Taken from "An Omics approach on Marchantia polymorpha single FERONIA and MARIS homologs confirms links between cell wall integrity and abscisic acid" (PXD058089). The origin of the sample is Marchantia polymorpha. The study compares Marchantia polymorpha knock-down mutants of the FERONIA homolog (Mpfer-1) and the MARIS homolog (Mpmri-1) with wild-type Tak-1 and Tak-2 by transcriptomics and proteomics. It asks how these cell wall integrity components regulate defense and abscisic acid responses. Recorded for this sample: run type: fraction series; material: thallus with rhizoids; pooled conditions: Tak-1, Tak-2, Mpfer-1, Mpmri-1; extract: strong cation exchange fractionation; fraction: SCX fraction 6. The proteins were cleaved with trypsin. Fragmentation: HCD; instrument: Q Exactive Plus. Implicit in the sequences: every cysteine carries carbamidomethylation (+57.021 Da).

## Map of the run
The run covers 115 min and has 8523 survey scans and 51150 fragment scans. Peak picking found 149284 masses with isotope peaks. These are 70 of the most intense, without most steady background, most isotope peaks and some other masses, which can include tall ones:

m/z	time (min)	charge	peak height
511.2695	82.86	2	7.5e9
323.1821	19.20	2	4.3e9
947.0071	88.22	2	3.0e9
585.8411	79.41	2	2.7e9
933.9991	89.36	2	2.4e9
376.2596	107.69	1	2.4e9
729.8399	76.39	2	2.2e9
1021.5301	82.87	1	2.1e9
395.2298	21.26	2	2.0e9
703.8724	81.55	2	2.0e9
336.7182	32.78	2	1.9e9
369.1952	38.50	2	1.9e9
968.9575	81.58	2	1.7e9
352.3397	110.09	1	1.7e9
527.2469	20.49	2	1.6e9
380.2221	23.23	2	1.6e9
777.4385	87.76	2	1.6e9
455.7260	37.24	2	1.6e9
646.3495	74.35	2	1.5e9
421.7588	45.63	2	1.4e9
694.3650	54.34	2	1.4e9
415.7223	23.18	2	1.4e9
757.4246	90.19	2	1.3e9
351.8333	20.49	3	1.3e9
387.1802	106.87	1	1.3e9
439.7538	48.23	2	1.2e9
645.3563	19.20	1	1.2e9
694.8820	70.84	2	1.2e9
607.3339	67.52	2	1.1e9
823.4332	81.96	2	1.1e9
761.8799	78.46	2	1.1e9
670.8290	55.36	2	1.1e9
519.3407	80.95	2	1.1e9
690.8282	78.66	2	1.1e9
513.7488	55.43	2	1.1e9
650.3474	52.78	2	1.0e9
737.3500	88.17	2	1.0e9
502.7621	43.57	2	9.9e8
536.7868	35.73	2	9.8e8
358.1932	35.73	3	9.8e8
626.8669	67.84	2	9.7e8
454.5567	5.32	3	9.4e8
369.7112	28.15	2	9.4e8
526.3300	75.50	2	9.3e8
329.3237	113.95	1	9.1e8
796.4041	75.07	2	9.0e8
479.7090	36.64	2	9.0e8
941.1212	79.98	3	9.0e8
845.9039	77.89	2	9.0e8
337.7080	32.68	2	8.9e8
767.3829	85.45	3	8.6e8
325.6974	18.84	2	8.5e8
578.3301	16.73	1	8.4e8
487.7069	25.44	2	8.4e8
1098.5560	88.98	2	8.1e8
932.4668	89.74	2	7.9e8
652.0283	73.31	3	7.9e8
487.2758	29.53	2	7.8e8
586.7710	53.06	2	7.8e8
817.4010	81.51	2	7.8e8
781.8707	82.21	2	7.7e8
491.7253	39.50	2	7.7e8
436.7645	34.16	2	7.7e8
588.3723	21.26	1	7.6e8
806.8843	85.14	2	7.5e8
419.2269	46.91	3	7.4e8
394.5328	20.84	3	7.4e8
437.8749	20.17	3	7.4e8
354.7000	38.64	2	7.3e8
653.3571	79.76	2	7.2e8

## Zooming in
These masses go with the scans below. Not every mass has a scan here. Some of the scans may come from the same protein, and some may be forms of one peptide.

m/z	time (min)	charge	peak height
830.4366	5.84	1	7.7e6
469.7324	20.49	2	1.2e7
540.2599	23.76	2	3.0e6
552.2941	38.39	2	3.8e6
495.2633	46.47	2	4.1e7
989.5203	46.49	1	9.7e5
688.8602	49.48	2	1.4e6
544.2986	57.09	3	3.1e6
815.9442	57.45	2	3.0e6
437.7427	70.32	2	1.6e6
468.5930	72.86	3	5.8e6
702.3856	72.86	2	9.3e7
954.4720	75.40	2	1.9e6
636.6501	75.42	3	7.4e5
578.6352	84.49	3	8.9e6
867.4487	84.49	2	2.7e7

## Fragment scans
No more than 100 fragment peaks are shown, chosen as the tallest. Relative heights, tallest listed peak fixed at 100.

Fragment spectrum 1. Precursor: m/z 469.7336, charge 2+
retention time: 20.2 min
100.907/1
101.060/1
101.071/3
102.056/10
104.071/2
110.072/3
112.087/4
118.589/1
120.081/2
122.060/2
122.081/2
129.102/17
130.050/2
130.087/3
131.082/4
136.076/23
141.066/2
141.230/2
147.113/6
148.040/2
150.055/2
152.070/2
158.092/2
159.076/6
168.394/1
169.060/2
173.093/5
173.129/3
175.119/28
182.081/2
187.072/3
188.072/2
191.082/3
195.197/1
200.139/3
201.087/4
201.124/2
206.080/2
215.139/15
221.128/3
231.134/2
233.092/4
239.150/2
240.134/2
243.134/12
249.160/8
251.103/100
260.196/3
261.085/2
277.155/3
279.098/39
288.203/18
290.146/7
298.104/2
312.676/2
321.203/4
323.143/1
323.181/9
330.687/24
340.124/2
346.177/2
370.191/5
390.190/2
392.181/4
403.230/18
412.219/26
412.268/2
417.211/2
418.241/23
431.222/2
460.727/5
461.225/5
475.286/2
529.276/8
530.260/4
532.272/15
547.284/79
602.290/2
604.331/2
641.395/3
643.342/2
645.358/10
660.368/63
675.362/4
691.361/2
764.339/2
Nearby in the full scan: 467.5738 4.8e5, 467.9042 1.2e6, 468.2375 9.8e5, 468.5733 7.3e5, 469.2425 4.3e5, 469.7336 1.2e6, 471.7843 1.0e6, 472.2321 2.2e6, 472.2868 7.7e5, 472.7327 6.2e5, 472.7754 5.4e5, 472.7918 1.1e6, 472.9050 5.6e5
First choice: DYKEDLR [very strong]
Source protein: AP2/ERF domain-containing protein (AXG93_1278s1080, A0A176WSY0)
Labelled peaks: 175.12 y1, 288.20 y2, 403.23 y3, 532.27 y4, 660.37 y5, 330.69 y5++, 412.22 y6++, 279.10 b2, 764.34 b6, 158.09 y1-NH3, 643.34 y5-NH3, 261.09 b2-H2O, 251.10 a2, 460.73 prec-H2O++, 102.06 E immonium, 112.09 R-NH3 immonium, 136.08 Y immonium, 461.23 prec-H2O++ 13C

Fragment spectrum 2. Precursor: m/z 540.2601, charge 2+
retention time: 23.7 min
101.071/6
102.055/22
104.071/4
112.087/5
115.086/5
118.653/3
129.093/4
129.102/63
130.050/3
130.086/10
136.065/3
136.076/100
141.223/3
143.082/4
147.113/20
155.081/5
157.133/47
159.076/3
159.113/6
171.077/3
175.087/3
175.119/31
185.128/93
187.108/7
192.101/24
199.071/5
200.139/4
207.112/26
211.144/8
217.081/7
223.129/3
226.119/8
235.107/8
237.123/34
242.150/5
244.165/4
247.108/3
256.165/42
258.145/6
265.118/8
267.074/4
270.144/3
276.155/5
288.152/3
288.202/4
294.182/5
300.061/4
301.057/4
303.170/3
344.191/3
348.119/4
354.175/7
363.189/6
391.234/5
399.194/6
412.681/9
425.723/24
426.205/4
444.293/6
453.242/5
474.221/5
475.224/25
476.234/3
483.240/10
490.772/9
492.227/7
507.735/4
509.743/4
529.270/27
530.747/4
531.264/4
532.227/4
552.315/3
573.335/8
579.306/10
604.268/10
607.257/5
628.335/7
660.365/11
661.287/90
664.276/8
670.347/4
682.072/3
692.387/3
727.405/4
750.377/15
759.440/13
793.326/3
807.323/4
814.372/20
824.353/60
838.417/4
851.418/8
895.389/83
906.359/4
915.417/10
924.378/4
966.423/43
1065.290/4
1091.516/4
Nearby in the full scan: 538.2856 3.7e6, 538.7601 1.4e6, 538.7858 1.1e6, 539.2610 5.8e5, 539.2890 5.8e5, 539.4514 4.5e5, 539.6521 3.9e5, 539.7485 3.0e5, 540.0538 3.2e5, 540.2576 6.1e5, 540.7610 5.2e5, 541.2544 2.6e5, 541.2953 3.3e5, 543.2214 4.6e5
First choice: unidentified

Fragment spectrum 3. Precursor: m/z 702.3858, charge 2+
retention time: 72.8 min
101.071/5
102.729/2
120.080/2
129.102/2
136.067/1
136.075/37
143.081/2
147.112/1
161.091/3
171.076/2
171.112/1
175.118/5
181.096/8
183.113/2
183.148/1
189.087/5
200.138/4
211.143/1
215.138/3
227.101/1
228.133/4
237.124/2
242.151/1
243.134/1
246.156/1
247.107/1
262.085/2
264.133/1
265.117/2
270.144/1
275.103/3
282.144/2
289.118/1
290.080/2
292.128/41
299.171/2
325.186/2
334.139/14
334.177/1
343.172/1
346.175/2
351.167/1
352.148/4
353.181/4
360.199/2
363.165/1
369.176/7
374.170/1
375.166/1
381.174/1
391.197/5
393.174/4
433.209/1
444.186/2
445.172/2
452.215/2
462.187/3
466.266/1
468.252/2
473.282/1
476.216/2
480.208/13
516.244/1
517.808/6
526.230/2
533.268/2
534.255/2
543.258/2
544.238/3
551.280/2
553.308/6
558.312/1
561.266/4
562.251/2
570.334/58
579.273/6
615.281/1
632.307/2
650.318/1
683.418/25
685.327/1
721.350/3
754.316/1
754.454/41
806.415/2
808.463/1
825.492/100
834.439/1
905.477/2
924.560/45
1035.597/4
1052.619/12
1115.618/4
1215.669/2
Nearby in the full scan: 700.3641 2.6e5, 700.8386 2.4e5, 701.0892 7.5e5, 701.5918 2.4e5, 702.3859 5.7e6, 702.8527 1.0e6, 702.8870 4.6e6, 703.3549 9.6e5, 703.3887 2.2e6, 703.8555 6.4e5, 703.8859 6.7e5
First choice: STYQVAALPLNAR [very strong]
Source protein: Uncharacterized protein (MARPO_0108s0009, A0A2R6WCT2)
Labelled peaks: 175.12 y1, 246.16 y2, 360.20 y3, 473.28 y4, 570.33 y5, 683.42 y6, 754.45 y7, 825.49 y8, 924.56 y9, 1052.62 y10, 189.09 b2, 352.15 b3, 480.21 b4, 579.27 b5, 650.32 b6, 721.35 b7, 834.44 b8, 343.17 y3-NH3, 553.31 y5-NH3, 808.46 y8-NH3, 1035.60 y10-NH3, 171.08 b2-H2O, 334.14 b3-H2O, 561.27 b5-H2O, 562.25 b5-NH3, 632.31 b6-H2O, 161.09 a2, 452.22 a4, 551.28 a5, 143.08 int(AA), 171.11 int(VA), 183.15 int(LP-CO), 200.14 int(QV-CO), 211.14 int(LP), 228.13 int(QV), 237.12 int(TY-CO), 242.15 int(VAA), 247.11 int(TY-H2O), 264.13 int(YQ-CO), 265.12 int(TY), 292.13 int(YQ), 299.17 int(QVA), 325.19 int(PLN), 375.17 int(TYQ-H2O), 391.20 int(YQV), 393.17 int(TYQ), 101.07 Q immonium, 136.08 Y immonium

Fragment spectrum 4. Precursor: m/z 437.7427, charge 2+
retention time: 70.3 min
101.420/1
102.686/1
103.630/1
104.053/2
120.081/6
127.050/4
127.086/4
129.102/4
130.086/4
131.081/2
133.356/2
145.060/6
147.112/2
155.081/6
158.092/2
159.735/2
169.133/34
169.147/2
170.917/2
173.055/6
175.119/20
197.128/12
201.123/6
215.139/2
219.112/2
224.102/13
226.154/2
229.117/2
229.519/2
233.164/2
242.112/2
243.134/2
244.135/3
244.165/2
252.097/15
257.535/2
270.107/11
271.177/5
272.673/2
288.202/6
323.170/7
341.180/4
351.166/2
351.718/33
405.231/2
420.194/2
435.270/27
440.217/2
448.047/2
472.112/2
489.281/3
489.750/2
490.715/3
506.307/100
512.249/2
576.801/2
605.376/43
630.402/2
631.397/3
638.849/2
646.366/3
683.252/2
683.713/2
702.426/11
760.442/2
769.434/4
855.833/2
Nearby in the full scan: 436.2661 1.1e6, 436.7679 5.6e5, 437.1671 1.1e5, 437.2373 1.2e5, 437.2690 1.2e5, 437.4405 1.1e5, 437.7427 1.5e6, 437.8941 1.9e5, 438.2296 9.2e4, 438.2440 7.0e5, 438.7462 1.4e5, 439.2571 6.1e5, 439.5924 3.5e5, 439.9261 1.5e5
First choice: DGPVAFLR [very strong]
Source protein: Uncharacterized protein (AXG93_1356s1070, A0A176WSV8)
Labelled peaks: 175.12 y1, 288.20 y2, 435.27 y3, 506.31 y4, 605.38 y5, 702.43 y6, 351.72 y6++, 173.06 b2, 270.11 b3, 440.22 b5, 158.09 y1-NH3, 271.18 y2-NH3, 489.28 y4-NH3, 252.10 b3-H2O, 351.17 b4-H2O, 145.06 a2, 242.11 a3, 127.09 int(GP-CO), 155.08 int(GP), 169.13 int(PV-CO), 197.13 int(PV), 219.11 int(AF), 120.08 F immonium

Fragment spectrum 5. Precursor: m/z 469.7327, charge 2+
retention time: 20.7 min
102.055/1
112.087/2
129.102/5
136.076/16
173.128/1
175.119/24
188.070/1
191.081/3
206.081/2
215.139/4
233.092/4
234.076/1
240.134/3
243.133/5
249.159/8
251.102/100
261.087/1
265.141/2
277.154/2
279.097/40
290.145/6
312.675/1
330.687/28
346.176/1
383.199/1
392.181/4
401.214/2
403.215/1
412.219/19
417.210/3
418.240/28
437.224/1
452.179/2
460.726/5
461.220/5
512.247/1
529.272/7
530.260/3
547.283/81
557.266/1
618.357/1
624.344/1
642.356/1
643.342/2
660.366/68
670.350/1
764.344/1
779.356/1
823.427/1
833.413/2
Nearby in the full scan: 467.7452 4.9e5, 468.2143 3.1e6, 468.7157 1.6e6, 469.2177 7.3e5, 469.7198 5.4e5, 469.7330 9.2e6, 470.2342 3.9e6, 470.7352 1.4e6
First choice: DYKEDLR [very weak]
Source protein: AP2/ERF domain-containing protein (AXG93_1278s1080, A0A176WSY0), if the peptide is right
Labelled peaks: 175.12 y1, 660.37 y5, 330.69 y5++, 823.43 y6, 412.22 y6++, 279.10 b2, 764.34 b6, 642.36 y5-H2O, 643.34 y5-NH3, 403.22 y6-H2O++, 261.09 b2-H2O, 251.10 a2, 460.73 prec-H2O++, 461.22 prec-NH3++, 102.06 E immonium, 112.09 R-NH3 immonium, 136.08 Y immonium

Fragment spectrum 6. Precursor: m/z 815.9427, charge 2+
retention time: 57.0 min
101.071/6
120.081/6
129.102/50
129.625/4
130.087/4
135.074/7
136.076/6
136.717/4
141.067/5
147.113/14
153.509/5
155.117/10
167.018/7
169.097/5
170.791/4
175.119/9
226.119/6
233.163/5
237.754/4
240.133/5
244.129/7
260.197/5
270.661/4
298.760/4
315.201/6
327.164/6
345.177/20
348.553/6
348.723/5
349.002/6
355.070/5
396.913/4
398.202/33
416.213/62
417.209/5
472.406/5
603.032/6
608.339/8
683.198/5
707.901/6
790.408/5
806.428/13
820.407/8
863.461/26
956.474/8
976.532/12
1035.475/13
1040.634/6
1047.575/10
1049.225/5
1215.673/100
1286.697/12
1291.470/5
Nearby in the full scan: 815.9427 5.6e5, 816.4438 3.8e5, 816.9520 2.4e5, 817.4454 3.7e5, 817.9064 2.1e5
First choice: TDKAPAALGPYSQAIK [very strong]
Source protein: Uncharacterized protein (MARPO_0108s0009, A0A2R6WCT2)
Labelled peaks: 147.11 y1, 260.20 y2, 806.43 y7, 863.46 y8, 976.53 y9, 1047.58 y10, 1215.67 y12, 608.34 y12++, 1286.70 y13, 707.90 y14++, 345.18 b3, 416.21 b4, 129.10 y1-H2O, 130.09 y1-NH3, 327.16 b3-H2O, 398.20 b4-H2O, 169.10 int(AP), 240.13 int(APA), 244.13 int(DK), 101.07 Q immonium, 136.08 Y immonium

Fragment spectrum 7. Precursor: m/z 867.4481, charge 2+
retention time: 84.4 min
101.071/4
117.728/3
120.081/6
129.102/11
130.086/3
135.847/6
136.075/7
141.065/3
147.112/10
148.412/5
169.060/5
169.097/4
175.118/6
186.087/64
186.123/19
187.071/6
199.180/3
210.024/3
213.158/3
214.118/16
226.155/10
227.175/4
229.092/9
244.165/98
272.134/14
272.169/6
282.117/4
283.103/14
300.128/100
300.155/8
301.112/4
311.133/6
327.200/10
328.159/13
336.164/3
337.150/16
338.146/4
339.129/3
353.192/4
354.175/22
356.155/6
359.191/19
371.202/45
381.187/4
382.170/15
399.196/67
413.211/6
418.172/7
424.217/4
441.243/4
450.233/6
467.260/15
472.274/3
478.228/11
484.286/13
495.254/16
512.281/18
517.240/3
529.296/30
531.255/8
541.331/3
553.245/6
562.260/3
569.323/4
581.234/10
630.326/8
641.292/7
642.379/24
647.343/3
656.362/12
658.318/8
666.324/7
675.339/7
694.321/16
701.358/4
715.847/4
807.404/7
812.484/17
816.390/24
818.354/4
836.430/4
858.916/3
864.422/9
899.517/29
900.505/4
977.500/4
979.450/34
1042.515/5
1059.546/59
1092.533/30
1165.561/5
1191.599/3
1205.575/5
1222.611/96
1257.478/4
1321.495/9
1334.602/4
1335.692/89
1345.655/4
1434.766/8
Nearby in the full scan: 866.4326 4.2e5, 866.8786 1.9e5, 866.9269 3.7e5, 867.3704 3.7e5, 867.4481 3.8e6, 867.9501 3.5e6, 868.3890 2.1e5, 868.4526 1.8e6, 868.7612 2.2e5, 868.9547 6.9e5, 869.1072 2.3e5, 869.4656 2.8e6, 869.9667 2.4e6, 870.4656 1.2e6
First choice: ANNVLYCSGILGLDPK [very strong]
Source protein: Uncharacterized protein (MARPO_0108s0009, A0A2R6WCT2)
Labelled peaks: 147.11 y1, 244.17 y2, 359.19 y3, 472.27 y4, 529.30 y5, 642.38 y6, 812.48 y8, 899.52 y9, 1059.55 y10, 1222.61 y11, 1335.69 y12, 1434.77 y13, 186.09 b2, 300.13 b3, 399.20 b4, 512.28 b5, 675.34 b6, 129.10 y1-H2O, 130.09 y1-NH3, 226.16 y2-H2O, 1042.52 y10-NH3, 169.06 b2-NH3, 282.12 b3-H2O, 283.10 b3-NH3, 381.19 b4-H2O, 382.17 b4-NH3, 495.25 b5-NH3, 658.32 b6-NH3, 818.35 b7-NH3, 272.13 a3, 371.20 a4, 484.29 a5, 186.12 int(NV-CO), 199.18 int(IL-CO), 213.16 int(VL), 214.12 int(NV), 227.18 int(IL), 229.09 int(NN), 327.20 int(NVL), 328.16 int(NNV), 418.17 int(CSGI), 441.24 int(NNVL), 136.08 Y immonium

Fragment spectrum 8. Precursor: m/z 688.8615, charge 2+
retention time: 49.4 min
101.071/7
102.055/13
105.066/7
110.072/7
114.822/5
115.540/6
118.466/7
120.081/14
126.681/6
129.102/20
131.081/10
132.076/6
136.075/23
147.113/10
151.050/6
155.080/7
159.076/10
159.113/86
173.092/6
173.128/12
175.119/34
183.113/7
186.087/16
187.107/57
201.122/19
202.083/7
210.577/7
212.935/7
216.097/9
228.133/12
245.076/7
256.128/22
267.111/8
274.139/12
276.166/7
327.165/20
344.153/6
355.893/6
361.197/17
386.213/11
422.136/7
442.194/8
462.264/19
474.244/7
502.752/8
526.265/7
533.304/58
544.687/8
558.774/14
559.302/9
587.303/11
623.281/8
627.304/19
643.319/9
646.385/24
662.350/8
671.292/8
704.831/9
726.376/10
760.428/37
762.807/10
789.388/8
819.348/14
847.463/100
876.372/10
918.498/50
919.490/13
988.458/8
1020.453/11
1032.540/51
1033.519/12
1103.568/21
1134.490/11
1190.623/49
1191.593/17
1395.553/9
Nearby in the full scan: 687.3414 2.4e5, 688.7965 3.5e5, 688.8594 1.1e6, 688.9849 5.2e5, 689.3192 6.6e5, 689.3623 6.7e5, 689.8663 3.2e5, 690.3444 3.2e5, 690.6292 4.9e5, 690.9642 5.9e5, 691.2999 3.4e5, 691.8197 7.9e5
First choice: SVSANASNIASTVR [very strong]
Source protein: Uncharacterized protein (AXG93_1356s1070, A0A176WSV8)
Labelled peaks: 175.12 y1, 462.26 y4, 533.30 y5, 646.39 y6, 760.43 y7, 847.46 y8, 918.50 y9, 1032.54 y10, 1103.57 y11, 1190.62 y12, 187.11 b2, 274.14 b3, 587.30 y12-NH3++, 256.13 b3-H2O, 327.17 b4-H2O, 442.19 b5-NH3, 159.11 a2, 131.08 int(SA-CO), 159.08 int(SA), 173.13 int(TV-CO), 183.11 int(TV-H2O), 186.09 int(AN), 201.12 int(TV), 202.08 int(SN), 228.13 int(NI), 344.15 int(SANA)

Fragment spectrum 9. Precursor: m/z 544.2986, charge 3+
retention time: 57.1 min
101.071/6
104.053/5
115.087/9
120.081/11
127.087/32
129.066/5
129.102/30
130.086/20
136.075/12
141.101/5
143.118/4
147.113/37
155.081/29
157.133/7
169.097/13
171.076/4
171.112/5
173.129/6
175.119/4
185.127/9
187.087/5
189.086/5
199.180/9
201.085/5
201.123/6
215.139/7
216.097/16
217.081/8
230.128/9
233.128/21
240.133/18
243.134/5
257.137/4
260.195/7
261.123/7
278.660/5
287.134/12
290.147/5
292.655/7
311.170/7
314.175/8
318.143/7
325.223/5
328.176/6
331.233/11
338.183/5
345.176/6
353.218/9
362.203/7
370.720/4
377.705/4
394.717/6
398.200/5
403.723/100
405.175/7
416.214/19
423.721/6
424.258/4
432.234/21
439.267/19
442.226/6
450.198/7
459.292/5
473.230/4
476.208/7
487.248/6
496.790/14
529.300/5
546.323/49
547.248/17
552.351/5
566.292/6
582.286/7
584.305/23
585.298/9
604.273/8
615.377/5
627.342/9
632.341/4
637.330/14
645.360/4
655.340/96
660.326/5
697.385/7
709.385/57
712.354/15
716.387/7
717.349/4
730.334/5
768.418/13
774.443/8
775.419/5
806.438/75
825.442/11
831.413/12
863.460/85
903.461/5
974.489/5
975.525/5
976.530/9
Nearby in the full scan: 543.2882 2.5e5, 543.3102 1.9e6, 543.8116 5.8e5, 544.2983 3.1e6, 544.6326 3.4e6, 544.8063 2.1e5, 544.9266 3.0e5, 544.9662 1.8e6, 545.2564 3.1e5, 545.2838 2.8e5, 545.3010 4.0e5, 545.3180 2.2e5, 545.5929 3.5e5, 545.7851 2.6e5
The same neutral mass as scan 6, at another charge and at about the same time. Shared peaks include scan 6's b3, b4, y1, y2, y7 and y8.
First choice: TDKAPAALGPYSQAIK [very strong]
Source protein: Uncharacterized protein (MARPO_0108s0009, A0A2R6WCT2)
Labelled peaks: 147.11 y1, 260.20 y2, 331.23 y3, 459.29 y4, 546.32 y5, 709.39 y6, 806.44 y7, 403.72 y7++, 863.46 y8, 432.23 y8++, 217.08 b2, 345.18 b3, 416.21 b4, 257.14 b5++, 584.31 b6, 292.66 b6++, 655.34 b7, 328.18 b7++, 768.42 b8, 825.44 b9, 129.10 y1-H2O, 130.09 y1-NH3, 529.30 y5-NH3, 394.72 y7-H2O++, 423.72 y8-NH3++, 398.20 b4-H2O, 566.29 b6-H2O, 637.33 b7-H2O, 189.09 a2, 627.34 a7, 127.09 int(GP-CO), 141.10 int(AP-CO), 143.12 int(LG-CO), 155.08 int(GP), 157.13 int(AL-CO), 169.10 int(AP), 171.11 int(LG), 185.13 int(AL), 216.10 int(SQ), 233.13 int(PY-CO), 240.13 int(APA), 261.12 int(PY), 287.13 int(SQA), 311.17 int(APAA), 318.14 int(GPY), 353.22 int(PAAL), 405.18 int(GPYS), 450.20 int(YSQA), 547.25 int(PYSQA), 101.07 Q immonium, 136.08 Y immonium

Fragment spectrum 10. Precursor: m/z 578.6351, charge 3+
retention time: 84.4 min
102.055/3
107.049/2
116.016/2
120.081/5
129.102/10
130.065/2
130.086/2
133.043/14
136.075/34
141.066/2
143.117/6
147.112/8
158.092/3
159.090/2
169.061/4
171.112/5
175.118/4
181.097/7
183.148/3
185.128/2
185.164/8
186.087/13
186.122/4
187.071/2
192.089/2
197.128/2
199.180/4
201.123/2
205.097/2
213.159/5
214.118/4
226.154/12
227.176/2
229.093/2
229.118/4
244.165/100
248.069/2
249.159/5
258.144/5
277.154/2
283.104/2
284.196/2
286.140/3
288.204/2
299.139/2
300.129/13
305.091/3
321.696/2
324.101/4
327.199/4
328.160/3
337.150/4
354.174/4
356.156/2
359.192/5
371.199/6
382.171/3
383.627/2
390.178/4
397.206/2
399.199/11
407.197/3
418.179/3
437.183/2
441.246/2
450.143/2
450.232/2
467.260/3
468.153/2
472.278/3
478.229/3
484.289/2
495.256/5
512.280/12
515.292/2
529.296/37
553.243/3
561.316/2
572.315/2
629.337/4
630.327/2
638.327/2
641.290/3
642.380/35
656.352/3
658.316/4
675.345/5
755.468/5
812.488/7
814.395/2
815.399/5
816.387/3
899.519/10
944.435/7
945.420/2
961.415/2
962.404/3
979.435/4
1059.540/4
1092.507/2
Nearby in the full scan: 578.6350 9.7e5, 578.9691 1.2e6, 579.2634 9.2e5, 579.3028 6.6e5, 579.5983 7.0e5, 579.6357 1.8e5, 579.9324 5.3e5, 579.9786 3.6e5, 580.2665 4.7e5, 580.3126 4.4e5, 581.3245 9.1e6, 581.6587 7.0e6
Same neutral mass as scan 7, at another charge and at about the same time. Shared peaks include that scan's y2, y3, y4, y5, y6, y8, y9 and y10.
First choice: ANNVLYCSGILGLDPK [very strong]
Source protein: Uncharacterized protein (MARPO_0108s0009, A0A2R6WCT2)
Labelled peaks: 147.11 y1, 244.17 y2, 359.19 y3, 472.28 y4, 529.30 y5, 642.38 y6, 321.70 y6++, 755.47 y7, 812.49 y8, 899.52 y9, 1059.54 y10, 186.09 b2, 300.13 b3, 399.20 b4, 512.28 b5, 675.35 b6, 979.44 b9, 1092.51 b10, 129.10 y1-H2O, 130.09 y1-NH3, 226.15 y2-H2O, 169.06 b2-NH3, 283.10 b3-NH3, 382.17 b4-NH3, 495.26 b5-NH3, 658.32 b6-NH3, 961.42 b9-H2O, 962.40 b9-NH3, 158.09 a2, 484.29 a5, 143.12 int(GI-CO), 171.11 int(GI), 185.16 int(VL-CO), 186.12 int(NV-CO), 199.18 int(IL-CO), 201.12 int(LD-CO), 213.16 int(VL), 214.12 int(NV), 227.18 int(IL), 229.09 int(NN), 229.12 int(LD), 248.07 int(CS), 249.16 int(LY-CO), 258.14 int(SGI), 277.15 int(LY), 284.20 int(GIL), 286.14 int(GLD), 305.09 int(CSG), 324.10 int(YC), 327.20 int(NVL), 328.16 int(NNV), 437.18 int(LYC), 441.25 int(NNVL), 468.15 int(YCSG), 133.04 C(cam) immonium, 136.08 Y immonium

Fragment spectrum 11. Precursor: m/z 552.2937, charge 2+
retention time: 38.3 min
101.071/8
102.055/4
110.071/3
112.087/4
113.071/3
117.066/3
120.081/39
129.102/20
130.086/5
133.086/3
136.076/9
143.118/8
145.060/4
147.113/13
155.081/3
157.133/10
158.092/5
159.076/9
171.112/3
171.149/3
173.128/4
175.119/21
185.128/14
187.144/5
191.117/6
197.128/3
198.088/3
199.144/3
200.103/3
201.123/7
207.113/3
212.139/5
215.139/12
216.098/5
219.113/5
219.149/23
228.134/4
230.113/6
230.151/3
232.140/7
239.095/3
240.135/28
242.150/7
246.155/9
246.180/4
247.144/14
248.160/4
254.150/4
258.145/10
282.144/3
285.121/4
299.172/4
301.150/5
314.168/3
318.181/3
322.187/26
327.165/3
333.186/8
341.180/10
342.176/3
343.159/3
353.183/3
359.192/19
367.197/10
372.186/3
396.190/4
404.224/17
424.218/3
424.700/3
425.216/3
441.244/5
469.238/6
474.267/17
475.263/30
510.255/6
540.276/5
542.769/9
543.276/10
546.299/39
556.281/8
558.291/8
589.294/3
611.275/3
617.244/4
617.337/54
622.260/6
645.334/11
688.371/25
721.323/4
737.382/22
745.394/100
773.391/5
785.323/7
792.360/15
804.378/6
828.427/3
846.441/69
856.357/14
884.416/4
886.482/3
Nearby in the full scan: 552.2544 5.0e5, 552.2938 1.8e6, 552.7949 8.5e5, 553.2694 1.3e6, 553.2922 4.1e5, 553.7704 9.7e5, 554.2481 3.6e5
First choice: GSITGAAAAATGR [very strong]
Source protein: Uncharacterized protein (AXG93_1356s1070, A0A176WSV8)
Labelled peaks: 175.12 y1, 232.14 y2, 333.19 y3, 404.22 y4, 475.26 y5, 546.30 y6, 617.34 y7, 688.37 y8, 745.39 y9, 846.44 y10, 145.06 b2, 258.15 b3, 359.19 b4, 558.29 b7, 158.09 y1-NH3, 828.43 y10-H2O, 240.14 b3-H2O, 341.18 b4-H2O, 469.24 b6-H2O, 540.28 b7-H2O, 117.07 a2, 230.15 a3, 159.08 int(TG), 173.13 int(SI-CO), 187.14 int(IT-CO), 197.13 int(IT-H2O), 200.10 int(GAA), 201.12 int(SI), 215.14 int(IT), 230.11 int(TGA), 301.15 int(TGAA), 112.09 R-NH3 immonium

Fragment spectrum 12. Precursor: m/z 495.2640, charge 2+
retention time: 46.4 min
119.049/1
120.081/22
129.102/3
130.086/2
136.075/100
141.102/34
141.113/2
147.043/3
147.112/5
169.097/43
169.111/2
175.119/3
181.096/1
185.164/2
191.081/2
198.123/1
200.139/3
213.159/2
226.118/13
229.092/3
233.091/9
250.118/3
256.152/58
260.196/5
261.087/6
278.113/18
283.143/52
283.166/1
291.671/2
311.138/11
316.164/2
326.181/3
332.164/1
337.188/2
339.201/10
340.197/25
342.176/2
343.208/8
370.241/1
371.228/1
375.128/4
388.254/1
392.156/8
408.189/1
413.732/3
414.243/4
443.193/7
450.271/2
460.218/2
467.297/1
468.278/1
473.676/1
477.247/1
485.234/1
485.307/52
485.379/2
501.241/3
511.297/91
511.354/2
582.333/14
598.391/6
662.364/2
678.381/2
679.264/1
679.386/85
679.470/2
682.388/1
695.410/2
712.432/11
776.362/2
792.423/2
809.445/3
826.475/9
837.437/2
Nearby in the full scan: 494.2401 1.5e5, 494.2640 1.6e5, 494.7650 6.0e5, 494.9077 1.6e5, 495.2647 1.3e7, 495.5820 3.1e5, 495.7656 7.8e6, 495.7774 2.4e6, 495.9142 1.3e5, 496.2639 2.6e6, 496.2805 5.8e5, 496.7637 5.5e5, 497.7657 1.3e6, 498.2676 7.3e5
First choice: YFPAPAPAR [very strong]
Source protein: Uncharacterized protein (MARPO_0108s0009, A0A2R6WCT2)
Labelled peaks: 175.12 y1, 343.21 y3, 414.24 y4, 511.30 y5, 256.15 y5++, 582.33 y6, 291.67 y6++, 679.39 y7, 340.20 y7++, 413.73 y8++, 311.14 b2, 408.19 b3, 326.18 y3-NH3, 662.36 y7-NH3, 283.14 a2, 141.10 int(PA-CO), 169.10 int(PA), 316.16 int(FPA), 337.19 int(PAPA), 120.08 F immonium, 136.08 Y immonium
Likely co-fragmented peptide: YNNIPQIK (2+, m/z 495.27): 147.11 y1, 260.20 y2, 278.11 b2, 388.25 y3, 392.16 b3, 485.31 y4, 598.39 y5, 712.43 y6, 826.48 y7

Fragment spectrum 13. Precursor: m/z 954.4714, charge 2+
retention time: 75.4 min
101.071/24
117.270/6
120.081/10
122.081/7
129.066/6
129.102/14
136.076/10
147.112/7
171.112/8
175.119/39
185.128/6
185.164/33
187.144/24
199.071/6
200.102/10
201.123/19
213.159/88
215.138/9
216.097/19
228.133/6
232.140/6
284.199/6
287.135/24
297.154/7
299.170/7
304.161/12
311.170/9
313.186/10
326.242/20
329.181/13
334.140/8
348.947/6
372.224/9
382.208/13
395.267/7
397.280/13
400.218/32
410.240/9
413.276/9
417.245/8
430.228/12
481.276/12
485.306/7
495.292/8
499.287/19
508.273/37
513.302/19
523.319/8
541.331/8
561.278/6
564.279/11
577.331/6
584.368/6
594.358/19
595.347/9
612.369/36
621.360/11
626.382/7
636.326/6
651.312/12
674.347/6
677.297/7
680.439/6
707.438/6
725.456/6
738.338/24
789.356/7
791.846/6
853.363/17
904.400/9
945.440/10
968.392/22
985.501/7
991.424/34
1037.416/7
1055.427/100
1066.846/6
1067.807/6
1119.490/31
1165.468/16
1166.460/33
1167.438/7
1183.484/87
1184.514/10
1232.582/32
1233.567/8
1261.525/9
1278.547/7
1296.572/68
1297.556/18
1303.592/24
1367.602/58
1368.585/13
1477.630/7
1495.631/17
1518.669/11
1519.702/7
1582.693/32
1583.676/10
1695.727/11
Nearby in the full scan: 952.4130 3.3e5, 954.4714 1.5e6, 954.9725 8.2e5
First choice: VLLSQALQSDDSSM[+15.9949]LER [very strong]
Source protein: Small-subunit processome Utp12 domain-containing protein (AXG93_1278s1160, A0A176WUH9)
Labelled peaks: 175.12 y1, 304.16 y2, 417.25 y3, 564.28 y4, 651.31 y5, 738.34 y6, 853.36 y7, 968.39 y8, 1055.43 y9, 1183.48 y10, 1296.57 y11, 1367.60 y12, 1582.69 y14, 791.85 y14++, 213.16 b2, 326.24 b3, 413.28 b4, 541.33 b5, 612.37 b6, 725.46 b7, 287.14 y2-NH3, 400.22 y3-NH3, 674.35 y6-CH4SO, 904.40 y8-CH4SO, 991.42 y9-CH4SO, 1037.42 y9-H2O, 1119.49 y10-CH4SO, 1165.47 y10-H2O, 1166.46 y10-NH3, 1278.55 y11-H2O, 395.27 b4-H2O, 523.32 b5-H2O, 594.36 b6-H2O, 595.35 b6-NH3, 707.44 b7-H2O, 185.16 a2, 185.13 int(AL), 200.10 int(QA), 201.12 int(LS), 216.10 int(SQ), 311.17 int(LSQ-H2O), 313.19 int(QAL), 329.18 int(LSQ), 101.07 Q immonium

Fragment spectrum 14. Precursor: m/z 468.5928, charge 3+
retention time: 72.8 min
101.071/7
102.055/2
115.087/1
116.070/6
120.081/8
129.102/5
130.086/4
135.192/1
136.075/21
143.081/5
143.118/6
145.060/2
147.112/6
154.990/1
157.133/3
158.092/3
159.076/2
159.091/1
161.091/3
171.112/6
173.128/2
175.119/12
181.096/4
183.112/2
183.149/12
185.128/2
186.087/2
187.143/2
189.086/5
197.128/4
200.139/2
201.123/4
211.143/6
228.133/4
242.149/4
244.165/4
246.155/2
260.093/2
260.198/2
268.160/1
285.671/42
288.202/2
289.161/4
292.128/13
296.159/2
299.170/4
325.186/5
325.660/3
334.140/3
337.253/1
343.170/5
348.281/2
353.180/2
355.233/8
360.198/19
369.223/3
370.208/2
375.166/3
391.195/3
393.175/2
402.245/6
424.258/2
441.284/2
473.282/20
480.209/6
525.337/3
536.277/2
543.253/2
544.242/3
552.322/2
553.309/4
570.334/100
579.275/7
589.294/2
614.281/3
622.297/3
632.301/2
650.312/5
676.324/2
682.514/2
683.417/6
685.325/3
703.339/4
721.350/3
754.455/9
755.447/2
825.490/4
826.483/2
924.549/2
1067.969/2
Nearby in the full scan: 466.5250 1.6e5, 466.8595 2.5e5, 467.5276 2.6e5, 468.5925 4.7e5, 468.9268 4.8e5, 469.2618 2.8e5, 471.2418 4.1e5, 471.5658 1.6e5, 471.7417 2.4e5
The same neutral mass as scan 3, in a different charge state and at about the same time. Recurring here: that scan's y1, y2, y3, y4, y5, y6, y7 and y8.
First choice: STYQVAALPLNAR [very strong]
Source protein: Uncharacterized protein (MARPO_0108s0009, A0A2R6WCT2)
Labelled peaks: 175.12 y1, 246.16 y2, 360.20 y3, 473.28 y4, 570.33 y5, 285.67 y5++, 683.42 y6, 754.46 y7, 825.49 y8, 189.09 b2, 480.21 b4, 579.28 b5, 650.31 b6, 721.35 b7, 158.09 y1-NH3, 343.17 y3-NH3, 553.31 y5-NH3, 334.14 b3-H2O, 632.30 b6-H2O, 703.34 b7-H2O, 161.09 a2, 115.09 int(AA-CO), 143.08 int(AA), 143.12 int(VA-CO), 157.13 int(AL-CO), 171.11 int(VA), 183.15 int(LP-CO), 185.13 int(AL), 186.09 int(NA), 200.14 int(QV-CO), 211.14 int(LP), 228.13 int(QV), 242.15 int(VAA), 292.13 int(YQ), 299.17 int(QVA), 325.19 int(PLN), 355.23 int(VAAL), 370.21 int(QVAA), 375.17 int(TYQ-H2O), 391.20 int(YQV), 393.18 int(TYQ), 101.07 Q immonium, 136.08 Y immonium

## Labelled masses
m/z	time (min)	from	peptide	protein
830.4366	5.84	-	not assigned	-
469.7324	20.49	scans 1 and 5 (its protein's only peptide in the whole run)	DYKEDLR	AP2/ERF domain-containing protein (A0A176WSY0) (rests on one peptide)
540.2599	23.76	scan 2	not assigned	-
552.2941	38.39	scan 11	GSITGAAAAATGR	Uncharacterized protein (A0A176WSV8)
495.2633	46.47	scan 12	YFPAPAPAR	Uncharacterized protein (A0A2R6WCT2)
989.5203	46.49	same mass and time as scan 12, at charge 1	YFPAPAPAR	Uncharacterized protein (A0A2R6WCT2)
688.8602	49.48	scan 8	SVSANASNIASTVR	Uncharacterized protein (A0A176WSV8)
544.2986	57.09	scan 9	TDKAPAALGPYSQAIK	Uncharacterized protein (A0A2R6WCT2)
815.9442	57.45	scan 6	TDKAPAALGPYSQAIK	Uncharacterized protein (A0A2R6WCT2)
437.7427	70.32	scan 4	DGPVAFLR	Uncharacterized protein (A0A176WSV8)
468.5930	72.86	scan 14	STYQVAALPLNAR	Uncharacterized protein (A0A2R6WCT2)
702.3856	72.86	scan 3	STYQVAALPLNAR	Uncharacterized protein (A0A2R6WCT2)
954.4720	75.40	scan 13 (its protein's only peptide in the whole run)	VLLSQALQSDDSSM[+15.9949]LER	Small-subunit processome Utp12 domain-containing protein (A0A176WUH9) (rests on one peptide)
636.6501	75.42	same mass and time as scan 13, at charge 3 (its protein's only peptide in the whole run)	VLLSQALQSDDSSM[+15.9949]LER	Small-subunit processome Utp12 domain-containing protein (A0A176WUH9) (rests on one peptide)
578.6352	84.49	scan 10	ANNVLYCSGILGLDPK	Uncharacterized protein (A0A2R6WCT2)
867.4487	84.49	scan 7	ANNVLYCSGILGLDPK	Uncharacterized protein (A0A2R6WCT2)

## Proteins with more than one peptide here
- Scans 3, 6, 7, 9, 10, 12 and 14: 4 peptides of Uncharacterized protein (MARPO_0108s0009, A0A2R6WCT2). These scans cover residues 69-100 and 157-178 of its 193 residues.
- Scans 4, 8 and 11: 3 peptides of Uncharacterized protein (AXG93_1356s1070, A0A176WSV8). These scans cover residues 203-216, 284-291 and 711-723 of its 1288 residues.